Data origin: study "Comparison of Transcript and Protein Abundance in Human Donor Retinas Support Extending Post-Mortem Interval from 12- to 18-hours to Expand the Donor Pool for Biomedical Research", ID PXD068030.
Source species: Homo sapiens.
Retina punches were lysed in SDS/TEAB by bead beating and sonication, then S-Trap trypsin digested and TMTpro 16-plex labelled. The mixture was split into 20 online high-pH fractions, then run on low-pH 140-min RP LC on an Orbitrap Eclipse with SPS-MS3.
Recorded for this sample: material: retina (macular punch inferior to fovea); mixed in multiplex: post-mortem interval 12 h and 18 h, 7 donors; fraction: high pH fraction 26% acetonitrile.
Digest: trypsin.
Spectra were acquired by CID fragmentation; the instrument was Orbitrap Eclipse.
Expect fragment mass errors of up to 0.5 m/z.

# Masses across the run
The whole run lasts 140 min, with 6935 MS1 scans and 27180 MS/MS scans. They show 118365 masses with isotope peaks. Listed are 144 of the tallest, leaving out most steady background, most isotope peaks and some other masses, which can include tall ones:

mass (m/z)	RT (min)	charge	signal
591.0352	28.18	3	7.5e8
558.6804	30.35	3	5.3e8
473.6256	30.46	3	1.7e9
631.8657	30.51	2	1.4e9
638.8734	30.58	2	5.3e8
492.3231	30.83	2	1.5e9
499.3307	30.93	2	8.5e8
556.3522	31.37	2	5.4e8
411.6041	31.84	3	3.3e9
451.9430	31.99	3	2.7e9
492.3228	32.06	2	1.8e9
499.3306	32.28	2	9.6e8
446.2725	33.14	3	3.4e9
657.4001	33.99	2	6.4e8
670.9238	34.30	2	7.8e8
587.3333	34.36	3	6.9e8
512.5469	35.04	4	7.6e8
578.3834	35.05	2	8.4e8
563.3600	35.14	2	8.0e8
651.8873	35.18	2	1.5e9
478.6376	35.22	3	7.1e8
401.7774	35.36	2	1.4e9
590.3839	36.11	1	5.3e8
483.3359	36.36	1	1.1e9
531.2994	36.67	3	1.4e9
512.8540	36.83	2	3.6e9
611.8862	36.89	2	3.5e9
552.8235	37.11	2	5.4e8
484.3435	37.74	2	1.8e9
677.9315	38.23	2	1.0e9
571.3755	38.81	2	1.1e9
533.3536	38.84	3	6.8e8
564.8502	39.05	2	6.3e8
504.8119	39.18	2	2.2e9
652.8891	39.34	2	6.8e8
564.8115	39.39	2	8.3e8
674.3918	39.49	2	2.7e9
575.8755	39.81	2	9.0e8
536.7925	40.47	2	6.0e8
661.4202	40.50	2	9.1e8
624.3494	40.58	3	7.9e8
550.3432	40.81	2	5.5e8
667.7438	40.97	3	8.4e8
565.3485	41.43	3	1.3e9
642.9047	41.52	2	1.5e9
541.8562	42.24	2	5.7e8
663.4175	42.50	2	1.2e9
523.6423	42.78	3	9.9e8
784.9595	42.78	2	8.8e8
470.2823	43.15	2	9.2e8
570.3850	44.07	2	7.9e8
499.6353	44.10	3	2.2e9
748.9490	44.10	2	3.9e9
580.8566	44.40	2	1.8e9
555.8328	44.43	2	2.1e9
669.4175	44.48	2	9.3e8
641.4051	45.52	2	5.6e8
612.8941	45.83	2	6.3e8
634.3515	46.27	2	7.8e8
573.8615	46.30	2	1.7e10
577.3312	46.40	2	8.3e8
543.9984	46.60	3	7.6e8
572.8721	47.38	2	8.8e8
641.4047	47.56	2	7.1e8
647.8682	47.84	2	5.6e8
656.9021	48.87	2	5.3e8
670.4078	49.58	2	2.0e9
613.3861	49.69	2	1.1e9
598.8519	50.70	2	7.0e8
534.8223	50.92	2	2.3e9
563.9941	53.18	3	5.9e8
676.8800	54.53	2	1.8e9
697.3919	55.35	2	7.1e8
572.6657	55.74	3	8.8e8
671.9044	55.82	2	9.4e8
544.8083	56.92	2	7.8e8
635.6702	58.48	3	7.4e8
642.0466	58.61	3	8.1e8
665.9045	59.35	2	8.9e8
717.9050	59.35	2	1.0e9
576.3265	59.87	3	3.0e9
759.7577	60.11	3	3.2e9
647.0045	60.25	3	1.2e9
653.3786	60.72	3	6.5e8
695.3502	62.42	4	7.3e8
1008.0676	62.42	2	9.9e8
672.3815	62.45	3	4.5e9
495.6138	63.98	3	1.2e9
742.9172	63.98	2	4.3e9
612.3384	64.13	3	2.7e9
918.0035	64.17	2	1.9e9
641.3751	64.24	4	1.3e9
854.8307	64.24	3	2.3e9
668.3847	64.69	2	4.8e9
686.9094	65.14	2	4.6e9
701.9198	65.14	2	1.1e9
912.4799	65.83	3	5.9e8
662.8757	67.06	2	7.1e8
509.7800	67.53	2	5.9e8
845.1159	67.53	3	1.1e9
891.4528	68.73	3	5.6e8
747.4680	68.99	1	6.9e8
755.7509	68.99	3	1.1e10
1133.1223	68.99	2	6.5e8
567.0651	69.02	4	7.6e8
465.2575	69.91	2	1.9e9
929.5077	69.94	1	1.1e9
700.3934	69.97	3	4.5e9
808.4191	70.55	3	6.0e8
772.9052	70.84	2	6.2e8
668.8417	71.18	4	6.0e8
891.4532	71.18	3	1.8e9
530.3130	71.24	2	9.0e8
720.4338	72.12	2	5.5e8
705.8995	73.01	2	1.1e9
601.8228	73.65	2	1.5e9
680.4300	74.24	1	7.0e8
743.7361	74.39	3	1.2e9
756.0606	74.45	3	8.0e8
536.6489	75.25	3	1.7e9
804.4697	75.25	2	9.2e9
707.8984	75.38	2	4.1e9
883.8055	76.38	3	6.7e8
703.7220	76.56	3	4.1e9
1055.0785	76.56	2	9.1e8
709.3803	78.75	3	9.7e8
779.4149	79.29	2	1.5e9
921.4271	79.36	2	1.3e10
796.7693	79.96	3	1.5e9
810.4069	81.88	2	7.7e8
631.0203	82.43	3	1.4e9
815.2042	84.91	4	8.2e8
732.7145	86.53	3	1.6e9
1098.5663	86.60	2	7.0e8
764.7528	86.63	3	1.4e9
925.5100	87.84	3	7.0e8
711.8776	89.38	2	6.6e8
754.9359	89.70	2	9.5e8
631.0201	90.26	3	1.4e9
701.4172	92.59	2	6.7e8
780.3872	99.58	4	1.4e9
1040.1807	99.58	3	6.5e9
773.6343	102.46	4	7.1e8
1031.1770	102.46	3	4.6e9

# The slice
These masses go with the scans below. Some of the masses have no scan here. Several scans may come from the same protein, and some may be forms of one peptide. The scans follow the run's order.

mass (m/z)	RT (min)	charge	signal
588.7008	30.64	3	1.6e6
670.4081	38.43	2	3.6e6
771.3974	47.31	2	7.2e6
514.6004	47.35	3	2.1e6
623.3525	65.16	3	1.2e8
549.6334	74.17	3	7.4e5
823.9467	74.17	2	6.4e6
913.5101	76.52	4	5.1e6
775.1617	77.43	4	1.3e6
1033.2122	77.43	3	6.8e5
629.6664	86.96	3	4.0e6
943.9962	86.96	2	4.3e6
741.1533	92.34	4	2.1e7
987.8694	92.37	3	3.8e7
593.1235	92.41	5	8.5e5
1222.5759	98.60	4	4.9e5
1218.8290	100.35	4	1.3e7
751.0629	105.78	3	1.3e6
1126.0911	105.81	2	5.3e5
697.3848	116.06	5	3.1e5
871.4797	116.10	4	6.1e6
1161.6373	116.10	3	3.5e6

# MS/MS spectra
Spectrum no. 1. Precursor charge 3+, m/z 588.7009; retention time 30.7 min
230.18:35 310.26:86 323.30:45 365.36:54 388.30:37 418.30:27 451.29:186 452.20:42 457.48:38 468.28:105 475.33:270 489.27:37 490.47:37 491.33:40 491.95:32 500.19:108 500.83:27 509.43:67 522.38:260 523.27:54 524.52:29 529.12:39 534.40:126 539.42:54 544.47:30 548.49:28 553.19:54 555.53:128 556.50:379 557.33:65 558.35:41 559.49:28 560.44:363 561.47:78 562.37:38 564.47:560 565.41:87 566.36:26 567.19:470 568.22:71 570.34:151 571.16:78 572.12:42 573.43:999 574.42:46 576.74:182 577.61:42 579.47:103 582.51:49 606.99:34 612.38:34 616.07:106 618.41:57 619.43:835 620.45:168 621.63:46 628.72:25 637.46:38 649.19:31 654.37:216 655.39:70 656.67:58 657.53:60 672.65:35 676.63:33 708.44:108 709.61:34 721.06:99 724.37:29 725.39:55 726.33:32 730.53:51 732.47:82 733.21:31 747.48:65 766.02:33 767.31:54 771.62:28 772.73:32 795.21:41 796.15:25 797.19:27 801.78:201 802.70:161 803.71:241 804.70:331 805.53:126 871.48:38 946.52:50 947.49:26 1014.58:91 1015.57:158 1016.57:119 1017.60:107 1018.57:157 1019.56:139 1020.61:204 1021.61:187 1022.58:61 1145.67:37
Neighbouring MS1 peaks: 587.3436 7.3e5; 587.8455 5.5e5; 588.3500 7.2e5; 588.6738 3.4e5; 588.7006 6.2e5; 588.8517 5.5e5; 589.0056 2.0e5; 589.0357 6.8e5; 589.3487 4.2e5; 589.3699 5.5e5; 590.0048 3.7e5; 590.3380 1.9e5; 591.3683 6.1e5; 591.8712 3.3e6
Rank 1: TK[+304.2071]PLATTQPAK[+304.2071]
Match confidence: very high, 99%
Source protein: Microtubule-associated protein 4 (MAP4, P27816)
Assigned peaks: 451.29 -> y1, 522.38 -> y2, 619.43 -> y3, 310.26 -> y3^2, 747.48 -> y4, 475.33 -> y6^2, 1020.61 -> y7, 567.19 -> y8^2, 616.07 -> y9^2, 534.40 -> b2, 509.43 -> b7^2, 1145.67 -> b8, 573.43 -> b8^2, 657.53 -> b10^2, 564.47 -> b8-H2O^2, 452.20 -> y1 iso1, 523.27 -> y2 iso1, 620.45 -> y3 iso1

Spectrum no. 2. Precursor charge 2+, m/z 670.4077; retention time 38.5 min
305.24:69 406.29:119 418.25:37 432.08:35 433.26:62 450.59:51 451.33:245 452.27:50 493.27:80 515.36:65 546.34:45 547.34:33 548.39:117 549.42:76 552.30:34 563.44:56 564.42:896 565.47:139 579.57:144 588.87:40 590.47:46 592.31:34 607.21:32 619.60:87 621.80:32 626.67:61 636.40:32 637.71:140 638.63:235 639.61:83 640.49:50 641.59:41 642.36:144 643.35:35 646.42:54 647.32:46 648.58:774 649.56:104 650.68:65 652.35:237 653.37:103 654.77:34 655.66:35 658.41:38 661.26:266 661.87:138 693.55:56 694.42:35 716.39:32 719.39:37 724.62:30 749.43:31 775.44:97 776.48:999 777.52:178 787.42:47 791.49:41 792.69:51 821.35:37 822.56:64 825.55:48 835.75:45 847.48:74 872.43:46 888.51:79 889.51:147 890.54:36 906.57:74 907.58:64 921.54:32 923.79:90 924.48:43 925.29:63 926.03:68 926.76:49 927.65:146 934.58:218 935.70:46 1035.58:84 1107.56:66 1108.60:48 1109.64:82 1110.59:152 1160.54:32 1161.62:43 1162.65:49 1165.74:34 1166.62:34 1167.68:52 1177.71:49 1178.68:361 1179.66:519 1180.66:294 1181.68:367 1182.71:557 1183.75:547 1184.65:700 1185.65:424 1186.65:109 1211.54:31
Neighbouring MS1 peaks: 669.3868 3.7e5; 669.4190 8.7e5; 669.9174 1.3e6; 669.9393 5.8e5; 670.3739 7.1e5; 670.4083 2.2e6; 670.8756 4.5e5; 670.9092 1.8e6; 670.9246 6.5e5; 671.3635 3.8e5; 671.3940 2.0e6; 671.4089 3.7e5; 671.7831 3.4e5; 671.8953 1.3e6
Rank 1: [+304.2071]-TSAPDLK[+304.2071]
Match confidence: high, 95%
Source protein: Microtubule-associated protein 4 (MAP4, P27816)
Assigned peaks: 451.33 -> y1, 564.42 -> y2, 776.48 -> y4, 847.48 -> y5, 934.58 -> y6, 406.29 -> b1, 493.27 -> b2, 889.51 -> b6, 452.27 -> y1 iso1, 565.47 -> y2 iso1, 777.52 -> y4 iso1, 890.54 -> b6 iso1, 935.70 -> y6 iso1

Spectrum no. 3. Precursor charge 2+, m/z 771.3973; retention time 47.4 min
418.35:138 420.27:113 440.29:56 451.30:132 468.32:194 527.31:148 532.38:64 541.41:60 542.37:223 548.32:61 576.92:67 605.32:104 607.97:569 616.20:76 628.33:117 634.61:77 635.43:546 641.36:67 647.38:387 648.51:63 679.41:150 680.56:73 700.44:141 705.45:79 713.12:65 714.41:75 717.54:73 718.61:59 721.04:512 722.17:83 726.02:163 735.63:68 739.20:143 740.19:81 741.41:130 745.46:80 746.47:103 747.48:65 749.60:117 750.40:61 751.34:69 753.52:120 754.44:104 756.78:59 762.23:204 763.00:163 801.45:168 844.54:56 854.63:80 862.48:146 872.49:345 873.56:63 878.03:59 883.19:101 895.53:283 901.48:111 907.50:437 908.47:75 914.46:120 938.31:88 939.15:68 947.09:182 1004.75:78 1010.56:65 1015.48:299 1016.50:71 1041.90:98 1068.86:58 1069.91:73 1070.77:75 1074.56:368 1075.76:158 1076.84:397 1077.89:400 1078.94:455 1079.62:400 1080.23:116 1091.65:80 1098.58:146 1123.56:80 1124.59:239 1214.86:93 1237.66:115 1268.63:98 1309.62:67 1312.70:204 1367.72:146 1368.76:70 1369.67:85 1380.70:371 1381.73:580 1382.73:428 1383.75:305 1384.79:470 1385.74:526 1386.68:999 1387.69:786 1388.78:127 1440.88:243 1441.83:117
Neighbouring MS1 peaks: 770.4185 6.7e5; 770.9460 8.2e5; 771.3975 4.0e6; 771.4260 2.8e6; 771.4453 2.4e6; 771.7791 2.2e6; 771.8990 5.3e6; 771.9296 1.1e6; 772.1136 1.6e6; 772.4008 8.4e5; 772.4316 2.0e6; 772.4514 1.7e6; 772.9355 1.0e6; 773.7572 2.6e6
Rank 1: [+304.2071]-YC[+57.0215]IC[+57.0215]NPGVVR
Match confidence: high, 90%
Source protein: IQ motif and SEC7 domain-containing protein 1 (IQSEC1, Q6DN90)
Assigned peaks: 527.31 -> y5, 641.36 -> y6, 801.45 -> y7, 914.46 -> y8, 1074.56 -> y9, 468.32 -> b1, 628.33 -> b2, 741.41 -> b3, 901.48 -> b4, 1015.48 -> b5, 1268.63 -> b8, 1367.72 -> b9, 440.29 -> a1, 762.23 -> prec-H2O^2, 1016.50 -> b5 iso1, 1075.76 -> y9 iso1, 1368.76 -> b9 iso1

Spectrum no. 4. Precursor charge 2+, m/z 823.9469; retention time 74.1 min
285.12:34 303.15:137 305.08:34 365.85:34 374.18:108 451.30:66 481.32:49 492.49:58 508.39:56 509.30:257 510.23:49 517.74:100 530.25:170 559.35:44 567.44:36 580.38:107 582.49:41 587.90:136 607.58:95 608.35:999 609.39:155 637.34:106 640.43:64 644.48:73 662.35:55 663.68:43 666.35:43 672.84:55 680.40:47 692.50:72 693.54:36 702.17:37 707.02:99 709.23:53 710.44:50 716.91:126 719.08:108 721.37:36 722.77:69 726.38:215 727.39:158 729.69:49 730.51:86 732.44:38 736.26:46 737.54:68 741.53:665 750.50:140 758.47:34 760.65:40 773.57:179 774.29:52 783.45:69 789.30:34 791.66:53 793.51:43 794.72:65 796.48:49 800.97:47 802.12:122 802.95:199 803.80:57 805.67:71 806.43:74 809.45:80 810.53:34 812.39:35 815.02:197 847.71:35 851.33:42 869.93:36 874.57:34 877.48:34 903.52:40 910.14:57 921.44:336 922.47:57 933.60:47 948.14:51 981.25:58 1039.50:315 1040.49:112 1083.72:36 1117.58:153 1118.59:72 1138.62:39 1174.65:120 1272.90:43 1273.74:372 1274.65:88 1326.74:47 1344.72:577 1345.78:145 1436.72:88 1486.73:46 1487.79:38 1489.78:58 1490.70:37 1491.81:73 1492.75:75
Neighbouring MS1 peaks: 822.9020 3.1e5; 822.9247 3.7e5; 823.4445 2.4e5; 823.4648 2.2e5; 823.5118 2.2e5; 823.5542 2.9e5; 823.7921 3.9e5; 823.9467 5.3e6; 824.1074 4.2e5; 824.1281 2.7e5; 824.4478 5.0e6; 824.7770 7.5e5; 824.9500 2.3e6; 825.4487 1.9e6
Rank 1: [+304.2071]-GFVPDTPVGVAHF
Match confidence: very high, 99%
Source protein: IQ motif and SEC7 domain-containing protein 1 (IQSEC1, Q6DN90)
Assigned peaks: 303.15 -> y2, 374.18 -> y3, 530.25 -> y5, 726.38 -> y7, 1039.50 -> y10, 1138.62 -> y11, 509.30 -> b2, 608.35 -> b3, 921.44 -> b6, 1117.58 -> b8, 1174.65 -> b9, 1273.74 -> b10, 1344.72 -> b11, 741.53 -> b12^2, 285.12 -> y2-H2O, 809.45 -> y8-H2O, 903.52 -> b6-H2O, 1326.74 -> b11-H2O, 481.32 -> a2, 580.38 -> a3, 815.02 -> prec-H2O^2, 510.23 -> b2 iso1, 609.39 -> b3 iso1, 810.53 -> y8-H2O iso1, 922.47 -> b6 iso1, 1040.49 -> y10 iso1, 1118.59 -> b8 iso1, 1274.65 -> b10 iso1, 1345.78 -> b11 iso1

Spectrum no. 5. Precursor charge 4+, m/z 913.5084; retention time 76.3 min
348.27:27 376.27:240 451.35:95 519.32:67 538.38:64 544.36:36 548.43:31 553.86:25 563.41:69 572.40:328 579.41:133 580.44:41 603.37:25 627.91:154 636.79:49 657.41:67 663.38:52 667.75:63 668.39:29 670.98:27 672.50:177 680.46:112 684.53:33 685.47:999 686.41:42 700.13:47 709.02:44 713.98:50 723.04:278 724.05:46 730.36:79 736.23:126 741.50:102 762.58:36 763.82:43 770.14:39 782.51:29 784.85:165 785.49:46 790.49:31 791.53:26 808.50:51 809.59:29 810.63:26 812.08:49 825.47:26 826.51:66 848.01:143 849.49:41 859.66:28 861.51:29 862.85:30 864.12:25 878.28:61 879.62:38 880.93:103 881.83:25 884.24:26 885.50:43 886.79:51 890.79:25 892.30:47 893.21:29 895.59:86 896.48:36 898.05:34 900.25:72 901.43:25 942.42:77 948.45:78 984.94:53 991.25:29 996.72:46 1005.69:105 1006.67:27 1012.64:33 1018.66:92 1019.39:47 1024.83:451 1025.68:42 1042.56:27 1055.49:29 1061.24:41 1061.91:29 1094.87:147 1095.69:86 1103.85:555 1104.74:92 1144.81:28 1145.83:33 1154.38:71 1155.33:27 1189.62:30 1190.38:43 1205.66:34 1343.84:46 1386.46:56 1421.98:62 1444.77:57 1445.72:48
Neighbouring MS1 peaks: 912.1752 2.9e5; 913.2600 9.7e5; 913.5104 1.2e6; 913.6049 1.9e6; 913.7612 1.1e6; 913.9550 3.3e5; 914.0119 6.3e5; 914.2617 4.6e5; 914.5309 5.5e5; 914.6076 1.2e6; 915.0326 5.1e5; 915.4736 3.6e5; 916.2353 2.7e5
Rank 1: [+304.2071]-DVPPLSETEATPVPIK[+304.2071]DMEIAQTQK[+304.2071] as its M+1 isotope
Match confidence: high, 90%
Source protein: Microtubule-associated protein 4 (MAP4, P27816)
Assigned peaks: 451.35 -> y1, 579.41 -> y2, 680.46 -> y3, 879.62 -> y5, 1005.69 -> y12^2, 1103.85 -> y14^2, 736.23 -> y14^3, 1154.38 -> y15^2, 519.32 -> b2, 826.51 -> b5, 1042.56 -> b7, 572.40 -> b8^2, 1343.84 -> b10, 672.50 -> b10^2, 1444.77 -> b11, 723.04 -> b11^2, 1094.87 -> y14-H2O^2, 895.59 -> b6-H2O, 685.47 -> a4, 580.44 -> y2 iso1, 896.48 -> b6-H2O iso1, 1445.72 -> b11 iso1

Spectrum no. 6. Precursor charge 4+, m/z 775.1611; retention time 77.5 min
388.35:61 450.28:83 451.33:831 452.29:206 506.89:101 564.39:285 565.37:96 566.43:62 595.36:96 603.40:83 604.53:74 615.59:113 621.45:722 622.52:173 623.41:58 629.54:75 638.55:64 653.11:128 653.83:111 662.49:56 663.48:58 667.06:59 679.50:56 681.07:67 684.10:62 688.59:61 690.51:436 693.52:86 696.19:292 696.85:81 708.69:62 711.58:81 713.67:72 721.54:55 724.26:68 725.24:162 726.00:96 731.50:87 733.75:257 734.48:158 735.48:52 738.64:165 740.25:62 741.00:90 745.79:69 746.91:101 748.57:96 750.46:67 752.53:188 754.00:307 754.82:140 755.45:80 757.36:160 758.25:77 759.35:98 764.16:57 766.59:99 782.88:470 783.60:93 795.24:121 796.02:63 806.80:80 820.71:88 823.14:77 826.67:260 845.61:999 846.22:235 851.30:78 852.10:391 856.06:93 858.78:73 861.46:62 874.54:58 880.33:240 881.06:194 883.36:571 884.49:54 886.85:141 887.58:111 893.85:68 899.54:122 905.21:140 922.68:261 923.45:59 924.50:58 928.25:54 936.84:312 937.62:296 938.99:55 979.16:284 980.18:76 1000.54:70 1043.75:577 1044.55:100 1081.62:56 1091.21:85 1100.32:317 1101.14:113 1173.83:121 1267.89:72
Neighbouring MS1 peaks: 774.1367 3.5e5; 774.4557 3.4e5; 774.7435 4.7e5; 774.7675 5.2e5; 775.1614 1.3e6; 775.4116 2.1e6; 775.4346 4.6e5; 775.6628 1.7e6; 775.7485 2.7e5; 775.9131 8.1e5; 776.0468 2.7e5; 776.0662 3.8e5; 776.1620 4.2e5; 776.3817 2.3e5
Rank 1: [+304.2071]-EIEMASEERPPAQALEIM[+15.9949]MGLK[+304.2071]
Match confidence: very high, 98%
Source protein: Microtubule-associated protein 4 (MAP4, P27816)
Assigned peaks: 451.33 -> y1, 564.39 -> y2, 621.45 -> y3, 752.53 -> y4, 899.54 -> y5, 450.28 -> y5^2, 506.89 -> y6^2, 741.00 -> y17^3, 690.51 -> b9^2, 823.14 -> b12^2, 886.85 -> b13^2, 922.68 -> b14^2, 979.16 -> b15^2, 1043.75 -> b16^2, 1100.32 -> b17^2, 1173.83 -> b18^2, 734.48 -> y4-H2O, 1091.21 -> b17-H2O^2, 452.29 -> y1 iso1, 565.37 -> y2 iso1, 622.52 -> y3 iso1

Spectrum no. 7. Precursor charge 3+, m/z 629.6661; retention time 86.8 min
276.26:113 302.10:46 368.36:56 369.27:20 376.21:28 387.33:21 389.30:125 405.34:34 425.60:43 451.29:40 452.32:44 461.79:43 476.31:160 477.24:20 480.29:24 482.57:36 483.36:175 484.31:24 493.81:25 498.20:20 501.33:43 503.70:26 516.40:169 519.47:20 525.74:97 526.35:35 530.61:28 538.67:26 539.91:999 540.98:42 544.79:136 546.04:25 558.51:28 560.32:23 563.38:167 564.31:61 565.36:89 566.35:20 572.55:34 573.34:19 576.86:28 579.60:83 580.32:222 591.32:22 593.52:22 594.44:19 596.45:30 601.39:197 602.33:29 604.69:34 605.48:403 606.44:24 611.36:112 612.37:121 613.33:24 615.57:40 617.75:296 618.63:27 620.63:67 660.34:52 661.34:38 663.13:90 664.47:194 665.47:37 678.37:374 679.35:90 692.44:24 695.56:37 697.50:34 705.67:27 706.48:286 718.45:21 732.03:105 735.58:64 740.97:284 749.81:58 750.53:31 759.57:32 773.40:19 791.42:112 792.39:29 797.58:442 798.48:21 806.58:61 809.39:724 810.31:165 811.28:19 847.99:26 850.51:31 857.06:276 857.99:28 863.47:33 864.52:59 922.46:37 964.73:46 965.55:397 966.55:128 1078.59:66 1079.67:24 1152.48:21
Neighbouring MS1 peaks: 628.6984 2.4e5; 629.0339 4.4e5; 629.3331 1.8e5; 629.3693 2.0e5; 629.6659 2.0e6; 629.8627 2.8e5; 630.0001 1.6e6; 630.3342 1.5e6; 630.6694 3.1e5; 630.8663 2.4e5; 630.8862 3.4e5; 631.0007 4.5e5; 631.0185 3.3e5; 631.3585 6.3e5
Rank 1: [+304.2071]-FLVADDIMDSSLTR
Match confidence: very high, 99%
Source protein: Farnesyl pyrophosphate synthase (FDPS, P14324)
Assigned peaks: 276.26 -> y2, 389.30 -> y3, 476.31 -> y4, 563.38 -> y5, 678.37 -> y6, 809.39 -> y7, 405.34 -> y7^2, 922.46 -> y8, 461.79 -> y8^2, 1152.48 -> y10, 576.86 -> y10^2, 612.37 -> y11^2, 452.32 -> b1, 565.36 -> b2, 664.47 -> b3, 735.58 -> b4, 850.51 -> b5, 965.55 -> b6, 483.36 -> b6^2, 1078.59 -> b7, 539.91 -> b7^2, 605.48 -> b8^2, 663.13 -> b9^2, 706.48 -> b10^2, 857.06 -> b13^2, 660.34 -> y6-H2O, 791.42 -> y7-H2O, 740.97 -> b11-H2O^2, 797.58 -> b12-H2O^2, 477.24 -> y4 iso1, 564.31 -> y5 iso1, 566.35 -> b2 iso1, 665.47 -> b3 iso1, 679.35 -> y6 iso1, 810.31 -> y7 iso1, 966.55 -> b6 iso1, 1079.67 -> b7 iso1

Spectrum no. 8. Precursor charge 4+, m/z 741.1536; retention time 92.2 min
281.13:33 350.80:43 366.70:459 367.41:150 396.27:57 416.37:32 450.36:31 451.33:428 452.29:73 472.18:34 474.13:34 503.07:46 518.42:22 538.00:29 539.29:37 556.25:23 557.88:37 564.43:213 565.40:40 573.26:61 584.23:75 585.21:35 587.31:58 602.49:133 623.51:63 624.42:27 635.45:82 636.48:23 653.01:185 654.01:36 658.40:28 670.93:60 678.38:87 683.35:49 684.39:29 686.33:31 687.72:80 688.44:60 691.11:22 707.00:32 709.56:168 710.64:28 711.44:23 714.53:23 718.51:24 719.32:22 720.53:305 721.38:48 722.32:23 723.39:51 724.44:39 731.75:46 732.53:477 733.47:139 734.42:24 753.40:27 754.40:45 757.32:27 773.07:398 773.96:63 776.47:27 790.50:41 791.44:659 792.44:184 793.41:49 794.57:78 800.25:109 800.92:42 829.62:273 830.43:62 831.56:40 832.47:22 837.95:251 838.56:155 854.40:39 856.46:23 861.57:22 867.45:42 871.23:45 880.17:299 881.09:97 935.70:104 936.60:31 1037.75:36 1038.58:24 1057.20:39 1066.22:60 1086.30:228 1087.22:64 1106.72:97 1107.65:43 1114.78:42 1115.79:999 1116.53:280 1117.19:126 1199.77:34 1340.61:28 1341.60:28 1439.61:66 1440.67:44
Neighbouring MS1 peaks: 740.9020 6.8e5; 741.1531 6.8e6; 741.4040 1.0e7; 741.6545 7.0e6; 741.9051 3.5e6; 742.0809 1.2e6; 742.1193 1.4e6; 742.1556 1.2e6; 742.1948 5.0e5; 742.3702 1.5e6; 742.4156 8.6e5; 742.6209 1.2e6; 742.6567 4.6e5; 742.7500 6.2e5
Rank 1: [+304.2071]-NVC[+57.0215]LPPEMEVALTEDQVPALK[+304.2071]
Match confidence: very high, 99%
Source protein: Microtubule-associated protein 4 (MAP4, P27816)
Assigned peaks: 451.33 -> y1, 564.43 -> y2, 635.45 -> y3, 732.53 -> y4, 366.70 -> y4^2, 602.49 -> y8^2, 653.01 -> y9^2, 709.56 -> y10^2, 794.57 -> y12^2, 1037.75 -> y16^2, 1086.30 -> y17^2, 518.42 -> b2, 678.38 -> b3, 791.44 -> b4, 773.07 -> b11^2, 829.62 -> b12^2, 880.17 -> b13^2, 1115.79 -> b17^2, 935.70 -> b14-H2O^2, 1106.72 -> b17-H2O^2, 452.29 -> y1 iso1, 565.40 -> y2 iso1, 636.48 -> y3 iso1, 733.47 -> y4 iso1, 792.44 -> b4 iso1

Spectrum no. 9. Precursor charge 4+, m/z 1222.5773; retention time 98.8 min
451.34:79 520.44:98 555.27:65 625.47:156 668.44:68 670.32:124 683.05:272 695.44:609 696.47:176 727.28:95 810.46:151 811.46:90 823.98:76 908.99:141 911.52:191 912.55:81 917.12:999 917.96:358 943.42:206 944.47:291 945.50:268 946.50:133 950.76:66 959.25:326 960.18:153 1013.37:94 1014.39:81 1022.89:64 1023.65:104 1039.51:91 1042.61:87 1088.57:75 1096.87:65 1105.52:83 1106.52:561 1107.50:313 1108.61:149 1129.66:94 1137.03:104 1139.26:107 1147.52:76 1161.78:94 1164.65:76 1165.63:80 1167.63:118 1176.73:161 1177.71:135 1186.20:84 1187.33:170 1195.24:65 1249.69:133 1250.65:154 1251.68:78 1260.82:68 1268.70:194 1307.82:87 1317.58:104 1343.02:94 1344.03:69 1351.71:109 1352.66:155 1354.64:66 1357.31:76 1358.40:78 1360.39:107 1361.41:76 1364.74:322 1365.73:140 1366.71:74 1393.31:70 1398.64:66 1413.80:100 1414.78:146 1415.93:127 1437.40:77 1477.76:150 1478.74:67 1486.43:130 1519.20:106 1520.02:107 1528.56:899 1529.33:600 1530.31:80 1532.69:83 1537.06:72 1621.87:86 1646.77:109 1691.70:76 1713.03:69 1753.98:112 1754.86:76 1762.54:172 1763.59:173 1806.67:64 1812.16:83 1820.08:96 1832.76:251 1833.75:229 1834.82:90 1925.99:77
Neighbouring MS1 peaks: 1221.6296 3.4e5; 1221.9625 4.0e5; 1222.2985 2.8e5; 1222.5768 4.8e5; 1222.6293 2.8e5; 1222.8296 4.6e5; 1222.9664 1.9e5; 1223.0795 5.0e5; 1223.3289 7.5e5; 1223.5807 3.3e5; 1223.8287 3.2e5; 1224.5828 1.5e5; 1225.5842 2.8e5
Rank 1: [+304.2071]-M[+15.9949]AYQEYPNSQNWPEDTNFC[+57.0215]FQPEQVVDPIQTDPFK[+304.2071]
Match confidence: very high, 99%
Source protein: Microtubule-associated protein 4 (MAP4, P27816)
Assigned peaks: 451.34 -> y1, 695.44 -> y3, 810.46 -> y4, 911.52 -> y5, 1039.51 -> y6, 520.44 -> y6^2, 1249.69 -> y8, 625.47 -> y8^2, 1364.74 -> y9, 683.05 -> y9^2, 959.25 -> y14^2, 1096.87 -> y16^2, 1176.73 -> y17^2, 1528.56 -> y23^2, 943.42 -> b5, 1106.52 -> b6, 1317.58 -> b8, 1532.69 -> b10, 1646.77 -> b11, 823.98 -> b11^2, 1832.76 -> b12, 917.12 -> b12^2, 1195.24 -> b17^2, 1268.70 -> b18^2, 1486.43 -> b21^2, 1713.03 -> b25^2, 1762.54 -> b26^2, 1167.63 -> y17-H2O^2, 1519.20 -> y23-H2O^2, 668.44 -> b3-H2O, 1088.57 -> b6-H2O, 1186.20 -> b17-H2O^2, 1820.08 -> y13 or b27^2, 696.47 -> y3 iso1, 811.46 -> y4 iso1, 912.55 -> y5 iso1, 1107.50 -> b6 iso1, 1365.73 -> y9 iso1, 1833.75 -> b12 iso1

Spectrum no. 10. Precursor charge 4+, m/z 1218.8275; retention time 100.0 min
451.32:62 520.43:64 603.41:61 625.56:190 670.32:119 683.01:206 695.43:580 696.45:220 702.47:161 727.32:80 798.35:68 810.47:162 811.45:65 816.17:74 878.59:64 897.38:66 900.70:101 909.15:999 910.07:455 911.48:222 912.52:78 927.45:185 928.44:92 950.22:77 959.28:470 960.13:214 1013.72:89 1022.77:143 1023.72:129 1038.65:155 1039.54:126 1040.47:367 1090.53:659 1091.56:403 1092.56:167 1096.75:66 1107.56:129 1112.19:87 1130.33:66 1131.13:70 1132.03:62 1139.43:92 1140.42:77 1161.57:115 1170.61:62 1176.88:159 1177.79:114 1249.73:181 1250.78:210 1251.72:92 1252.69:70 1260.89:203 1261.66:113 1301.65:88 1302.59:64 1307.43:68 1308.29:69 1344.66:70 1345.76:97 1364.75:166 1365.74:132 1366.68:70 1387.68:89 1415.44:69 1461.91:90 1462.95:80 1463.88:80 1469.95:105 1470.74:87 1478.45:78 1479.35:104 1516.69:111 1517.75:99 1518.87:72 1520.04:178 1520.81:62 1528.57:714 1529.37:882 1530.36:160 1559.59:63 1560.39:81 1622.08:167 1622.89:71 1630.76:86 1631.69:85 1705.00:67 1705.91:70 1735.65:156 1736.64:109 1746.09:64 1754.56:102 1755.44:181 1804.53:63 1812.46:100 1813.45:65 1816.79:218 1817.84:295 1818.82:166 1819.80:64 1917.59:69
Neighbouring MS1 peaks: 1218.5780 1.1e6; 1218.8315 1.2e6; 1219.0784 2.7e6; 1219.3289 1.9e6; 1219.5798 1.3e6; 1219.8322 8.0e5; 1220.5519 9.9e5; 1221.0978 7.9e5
Rank 1: [+304.2071]-MAYQEYPNSQNWPEDTNFC[+57.0215]FQPEQVVDPIQTDPFK[+304.2071] as its M+1 isotope
Match confidence: low, 45%
Next best: [+304.2071]-MAYQEYPN[+0.9840]SQNWPEDTNFC[+57.0215]FQPEQVVDPIQTDPFK[+304.2071] - very low, 10%; [+304.2071]-MAYQEYPNSQNWPEDTN[+0.9840]FC[+57.0215]FQPEQVVDPIQTDPFK[+304.2071] - very low, 10%; [+304.2071]-MAYQEYPNSQN[+0.9840]WPEDTNFC[+57.0215]FQPEQVVDPIQTDPFK[+304.2071] - very low, 10%
Source protein: Microtubule-associated protein 4 (MAP4, P27816), if the peptide is right
Assigned peaks, taking the likeliest candidate: 451.32 -> y1, 695.43 -> y3, 810.47 -> y4, 911.48 -> y5, 1039.54 -> y6, 520.43 -> y6^2, 1249.73 -> y8, 625.56 -> y8^2, 1364.75 -> y9, 683.01 -> y9^2, 959.28 -> y14^2, 1096.75 -> y16^2, 1176.88 -> y17^2, 1307.43 -> y19^2, 1415.44 -> y21^2, 1528.57 -> y23^2, 670.32 -> b3, 798.35 -> b4, 927.45 -> b5, 1090.53 -> b6, 1301.65 -> b8, 1516.69 -> b10, 1630.76 -> b11, 1816.79 -> b12, 909.15 -> b12^2, 1260.89 -> b18^2, 1705.00 -> b25^2, 1754.56 -> b26^2, 1170.61 -> b7-NH3, 696.45 -> y3 iso1, 811.45 -> y4 iso1, 912.52 -> y5 iso1, 928.44 -> b5 iso1, 1091.56 -> b6 iso1, 1302.59 -> b8 iso1, 1365.74 -> y9 iso1, 1517.75 -> b10 iso1, 1631.69 -> b11 iso1, 1817.84 -> b12 iso1

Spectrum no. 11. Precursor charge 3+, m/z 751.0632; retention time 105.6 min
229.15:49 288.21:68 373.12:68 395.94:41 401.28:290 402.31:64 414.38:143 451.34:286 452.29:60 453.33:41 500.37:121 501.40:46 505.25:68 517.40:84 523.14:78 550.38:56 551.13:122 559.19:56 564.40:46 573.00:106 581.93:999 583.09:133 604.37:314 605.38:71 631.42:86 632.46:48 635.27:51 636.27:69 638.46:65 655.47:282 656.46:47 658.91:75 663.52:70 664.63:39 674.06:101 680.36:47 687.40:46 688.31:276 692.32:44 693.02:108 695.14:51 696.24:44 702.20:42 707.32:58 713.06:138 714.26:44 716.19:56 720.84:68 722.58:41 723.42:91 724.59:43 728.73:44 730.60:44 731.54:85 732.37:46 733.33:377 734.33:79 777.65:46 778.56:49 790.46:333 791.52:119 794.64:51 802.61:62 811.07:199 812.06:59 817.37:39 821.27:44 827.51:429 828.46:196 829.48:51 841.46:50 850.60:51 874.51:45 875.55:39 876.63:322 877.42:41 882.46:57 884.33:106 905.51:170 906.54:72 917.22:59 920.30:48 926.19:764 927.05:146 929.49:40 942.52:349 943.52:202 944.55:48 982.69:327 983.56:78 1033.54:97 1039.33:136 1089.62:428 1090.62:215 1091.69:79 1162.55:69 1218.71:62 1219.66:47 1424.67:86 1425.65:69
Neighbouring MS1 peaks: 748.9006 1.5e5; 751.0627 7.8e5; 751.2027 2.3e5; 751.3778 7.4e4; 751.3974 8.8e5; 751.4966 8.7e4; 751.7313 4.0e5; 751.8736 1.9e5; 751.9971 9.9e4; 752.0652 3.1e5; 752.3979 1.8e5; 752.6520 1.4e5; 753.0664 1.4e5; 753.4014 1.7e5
Rank 1: [+304.2071]-AEVWDQEFDPVMVILR
Match confidence: very high, 99%
Source protein: E3 ubiquitin-protein ligase UBR3 (UBR3, Q6ZT12)
Assigned peaks: 288.21 -> y2, 401.28 -> y3, 500.37 -> y4, 631.42 -> y5, 730.60 -> y6, 827.51 -> y7, 414.38 -> y7^2, 942.52 -> y8, 1089.62 -> y9, 1218.71 -> y10, 674.06 -> y11^2, 731.54 -> y12^2, 505.25 -> b2, 604.37 -> b3, 790.46 -> b4, 905.51 -> b5, 1033.54 -> b6, 517.40 -> b6^2, 1162.55 -> b7, 581.93 -> b7^2, 655.47 -> b8^2, 1424.67 -> b9, 713.06 -> b9^2, 811.07 -> b11^2, 876.63 -> b12^2, 926.19 -> b13^2, 982.69 -> b14^2, 1039.33 -> b15^2, 402.31 -> y3 iso1, 501.40 -> y4 iso1, 605.38 -> b3 iso1, 791.52 -> b4 iso1, 828.46 -> y7 iso1, 906.54 -> b5 iso1, 943.52 -> y8 iso1, 1090.62 -> y9 iso1, 1219.66 -> y10 iso1, 1425.65 -> b9 iso1

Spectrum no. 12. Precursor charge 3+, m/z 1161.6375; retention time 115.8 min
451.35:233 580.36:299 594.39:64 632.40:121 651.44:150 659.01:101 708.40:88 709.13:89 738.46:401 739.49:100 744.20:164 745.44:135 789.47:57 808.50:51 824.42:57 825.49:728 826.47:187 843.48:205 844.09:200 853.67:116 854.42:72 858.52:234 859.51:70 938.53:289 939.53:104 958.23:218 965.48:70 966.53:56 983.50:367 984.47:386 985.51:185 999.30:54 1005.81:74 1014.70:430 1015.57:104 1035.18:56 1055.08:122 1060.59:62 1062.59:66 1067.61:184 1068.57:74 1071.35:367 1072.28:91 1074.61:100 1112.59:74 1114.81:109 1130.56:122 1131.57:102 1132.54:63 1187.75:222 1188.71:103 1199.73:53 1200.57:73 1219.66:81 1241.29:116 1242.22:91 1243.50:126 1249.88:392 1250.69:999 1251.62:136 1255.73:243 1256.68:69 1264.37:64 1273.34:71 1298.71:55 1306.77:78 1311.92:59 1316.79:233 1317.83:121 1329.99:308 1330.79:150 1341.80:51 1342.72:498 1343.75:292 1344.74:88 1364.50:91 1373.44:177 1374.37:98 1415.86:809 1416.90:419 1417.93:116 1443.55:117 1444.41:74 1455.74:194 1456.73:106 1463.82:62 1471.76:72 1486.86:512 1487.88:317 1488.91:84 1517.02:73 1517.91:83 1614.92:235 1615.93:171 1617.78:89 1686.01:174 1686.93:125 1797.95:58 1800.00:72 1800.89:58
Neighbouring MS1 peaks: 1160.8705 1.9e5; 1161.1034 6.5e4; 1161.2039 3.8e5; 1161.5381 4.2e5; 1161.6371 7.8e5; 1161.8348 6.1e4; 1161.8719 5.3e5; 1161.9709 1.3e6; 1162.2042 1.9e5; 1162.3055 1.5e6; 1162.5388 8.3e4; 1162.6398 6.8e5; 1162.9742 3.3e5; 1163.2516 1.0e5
Rank 1: [+304.2071]-DLVLLSEIEVAQANDIISSTEISSAEK[+304.2071]
Match confidence: very high, 99%
Source protein: Microtubule-associated protein 4 (MAP4, P27816)
Assigned peaks: 451.35 -> y1, 580.36 -> y2, 651.44 -> y3, 738.46 -> y4, 825.49 -> y5, 938.53 -> y6, 1067.61 -> y7, 1255.73 -> y9, 1342.72 -> y10, 1455.74 -> y11, 1797.95 -> y14, 999.30 -> y16^2, 632.40 -> b3, 858.52 -> b5, 1074.61 -> b7, 1187.75 -> b8, 1316.79 -> b9, 659.01 -> b9^2, 1415.86 -> b10, 1486.86 -> b11, 1614.92 -> b12, 1686.01 -> b13, 843.48 -> b13^2, 1800.00 -> b14, 958.23 -> b15^2, 1014.70 -> b16^2, 1071.35 -> b17^2, 1114.81 -> b18^2, 1273.34 -> b21^2, 1329.99 -> b22^2, 1373.44 -> b23^2, 1517.02 -> b26^2, 808.50 -> y5-NH3, 1298.71 -> b9-H2O, 1005.81 -> b16-H2O^2, 1199.73 -> b20-H2O^2, 1264.37 -> b21-H2O^2, 1364.50 -> b23-H2O^2, 739.49 -> y4 iso1, 826.47 -> y5 iso1, 859.51 -> b5 iso1, 939.53 -> y6 iso1, 1068.57 -> y7 iso1, 1188.71 -> b8 iso1, 1256.68 -> y9 iso1, 1317.83 -> b9 iso1, 1343.75 -> y10 iso1, 1456.73 -> y11 iso1, 1487.88 -> b11 iso1, 1615.93 -> b12 iso1, 1686.93 -> b13 iso1, 1800.89 -> b14 iso1

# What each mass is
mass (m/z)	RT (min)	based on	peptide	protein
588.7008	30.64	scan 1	TK[+304.2071]PLATTQPAK[+304.2071]	MAP4
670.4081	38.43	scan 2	[+304.2071]-TSAPDLK[+304.2071]	MAP4
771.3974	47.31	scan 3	[+304.2071]-YC[+57.0215]IC[+57.0215]NPGVVR	IQSEC1
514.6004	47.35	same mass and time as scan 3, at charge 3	[+304.2071]-YC[+57.0215]IC[+57.0215]NPGVVR	IQSEC1
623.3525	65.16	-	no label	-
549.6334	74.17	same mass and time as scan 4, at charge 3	[+304.2071]-GFVPDTPVGVAHF	IQSEC1
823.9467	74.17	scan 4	[+304.2071]-GFVPDTPVGVAHF	IQSEC1
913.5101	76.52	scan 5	[+304.2071]-DVPPLSETEATPVPIK[+304.2071]DMEIAQTQK[+304.2071] as its M+1 isotope	MAP4
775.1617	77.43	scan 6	[+304.2071]-EIEMASEERPPAQALEIM[+15.9949]MGLK[+304.2071]	MAP4
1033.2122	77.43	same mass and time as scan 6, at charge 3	[+304.2071]-EIEMASEERPPAQALEIM[+15.9949]MGLK[+304.2071]	MAP4
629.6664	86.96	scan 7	[+304.2071]-FLVADDIMDSSLTR	FDPS
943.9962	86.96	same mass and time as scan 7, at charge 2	[+304.2071]-FLVADDIMDSSLTR	FDPS
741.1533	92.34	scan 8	[+304.2071]-NVC[+57.0215]LPPEMEVALTEDQVPALK[+304.2071]	MAP4
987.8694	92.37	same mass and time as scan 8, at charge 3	[+304.2071]-NVC[+57.0215]LPPEMEVALTEDQVPALK[+304.2071]	MAP4
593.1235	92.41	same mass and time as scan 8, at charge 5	[+304.2071]-NVC[+57.0215]LPPEMEVALTEDQVPALK[+304.2071]	MAP4
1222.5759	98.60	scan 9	[+304.2071]-M[+15.9949]AYQEYPNSQNWPEDTNFC[+57.0215]FQPEQVVDPIQTDPFK[+304.2071]	MAP4
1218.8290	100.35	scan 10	[+304.2071]-MAYQEYPNSQNWPEDTNFC[+57.0215]FQPEQVVDPIQTDPFK[+304.2071] as its M+1 isotope (only a guess)	MAP4, if the peptide is right
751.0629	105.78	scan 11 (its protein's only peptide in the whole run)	[+304.2071]-AEVWDQEFDPVMVILR	UBR3 (rests on one peptide)
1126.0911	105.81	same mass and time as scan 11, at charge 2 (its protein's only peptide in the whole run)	[+304.2071]-AEVWDQEFDPVMVILR	UBR3 (rests on one peptide)
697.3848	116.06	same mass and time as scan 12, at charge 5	[+304.2071]-DLVLLSEIEVAQANDIISSTEISSAEK[+304.2071]	MAP4
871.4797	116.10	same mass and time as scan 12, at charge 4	[+304.2071]-DLVLLSEIEVAQANDIISSTEISSAEK[+304.2071]	MAP4
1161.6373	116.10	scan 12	[+304.2071]-DLVLLSEIEVAQANDIISSTEISSAEK[+304.2071]	MAP4

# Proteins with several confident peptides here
- Scans 1, 2, 5, 6, 8, 9 and 12: 7 peptides of Microtubule-associated protein 4 (MAP4, P27816). These scans cover residues 108-142, 225-246, 409-435, 533-553, 575-599, 701-711 and 927-933 of its 1152 residues. Scan 10 may belong here too.
- Scans 3 and 4: 2 peptides of IQ motif and SEC7 domain-containing protein 1 (IQSEC1, Q6DN90). These scans cover residues 550-562 and 635-644 of its 963 residues.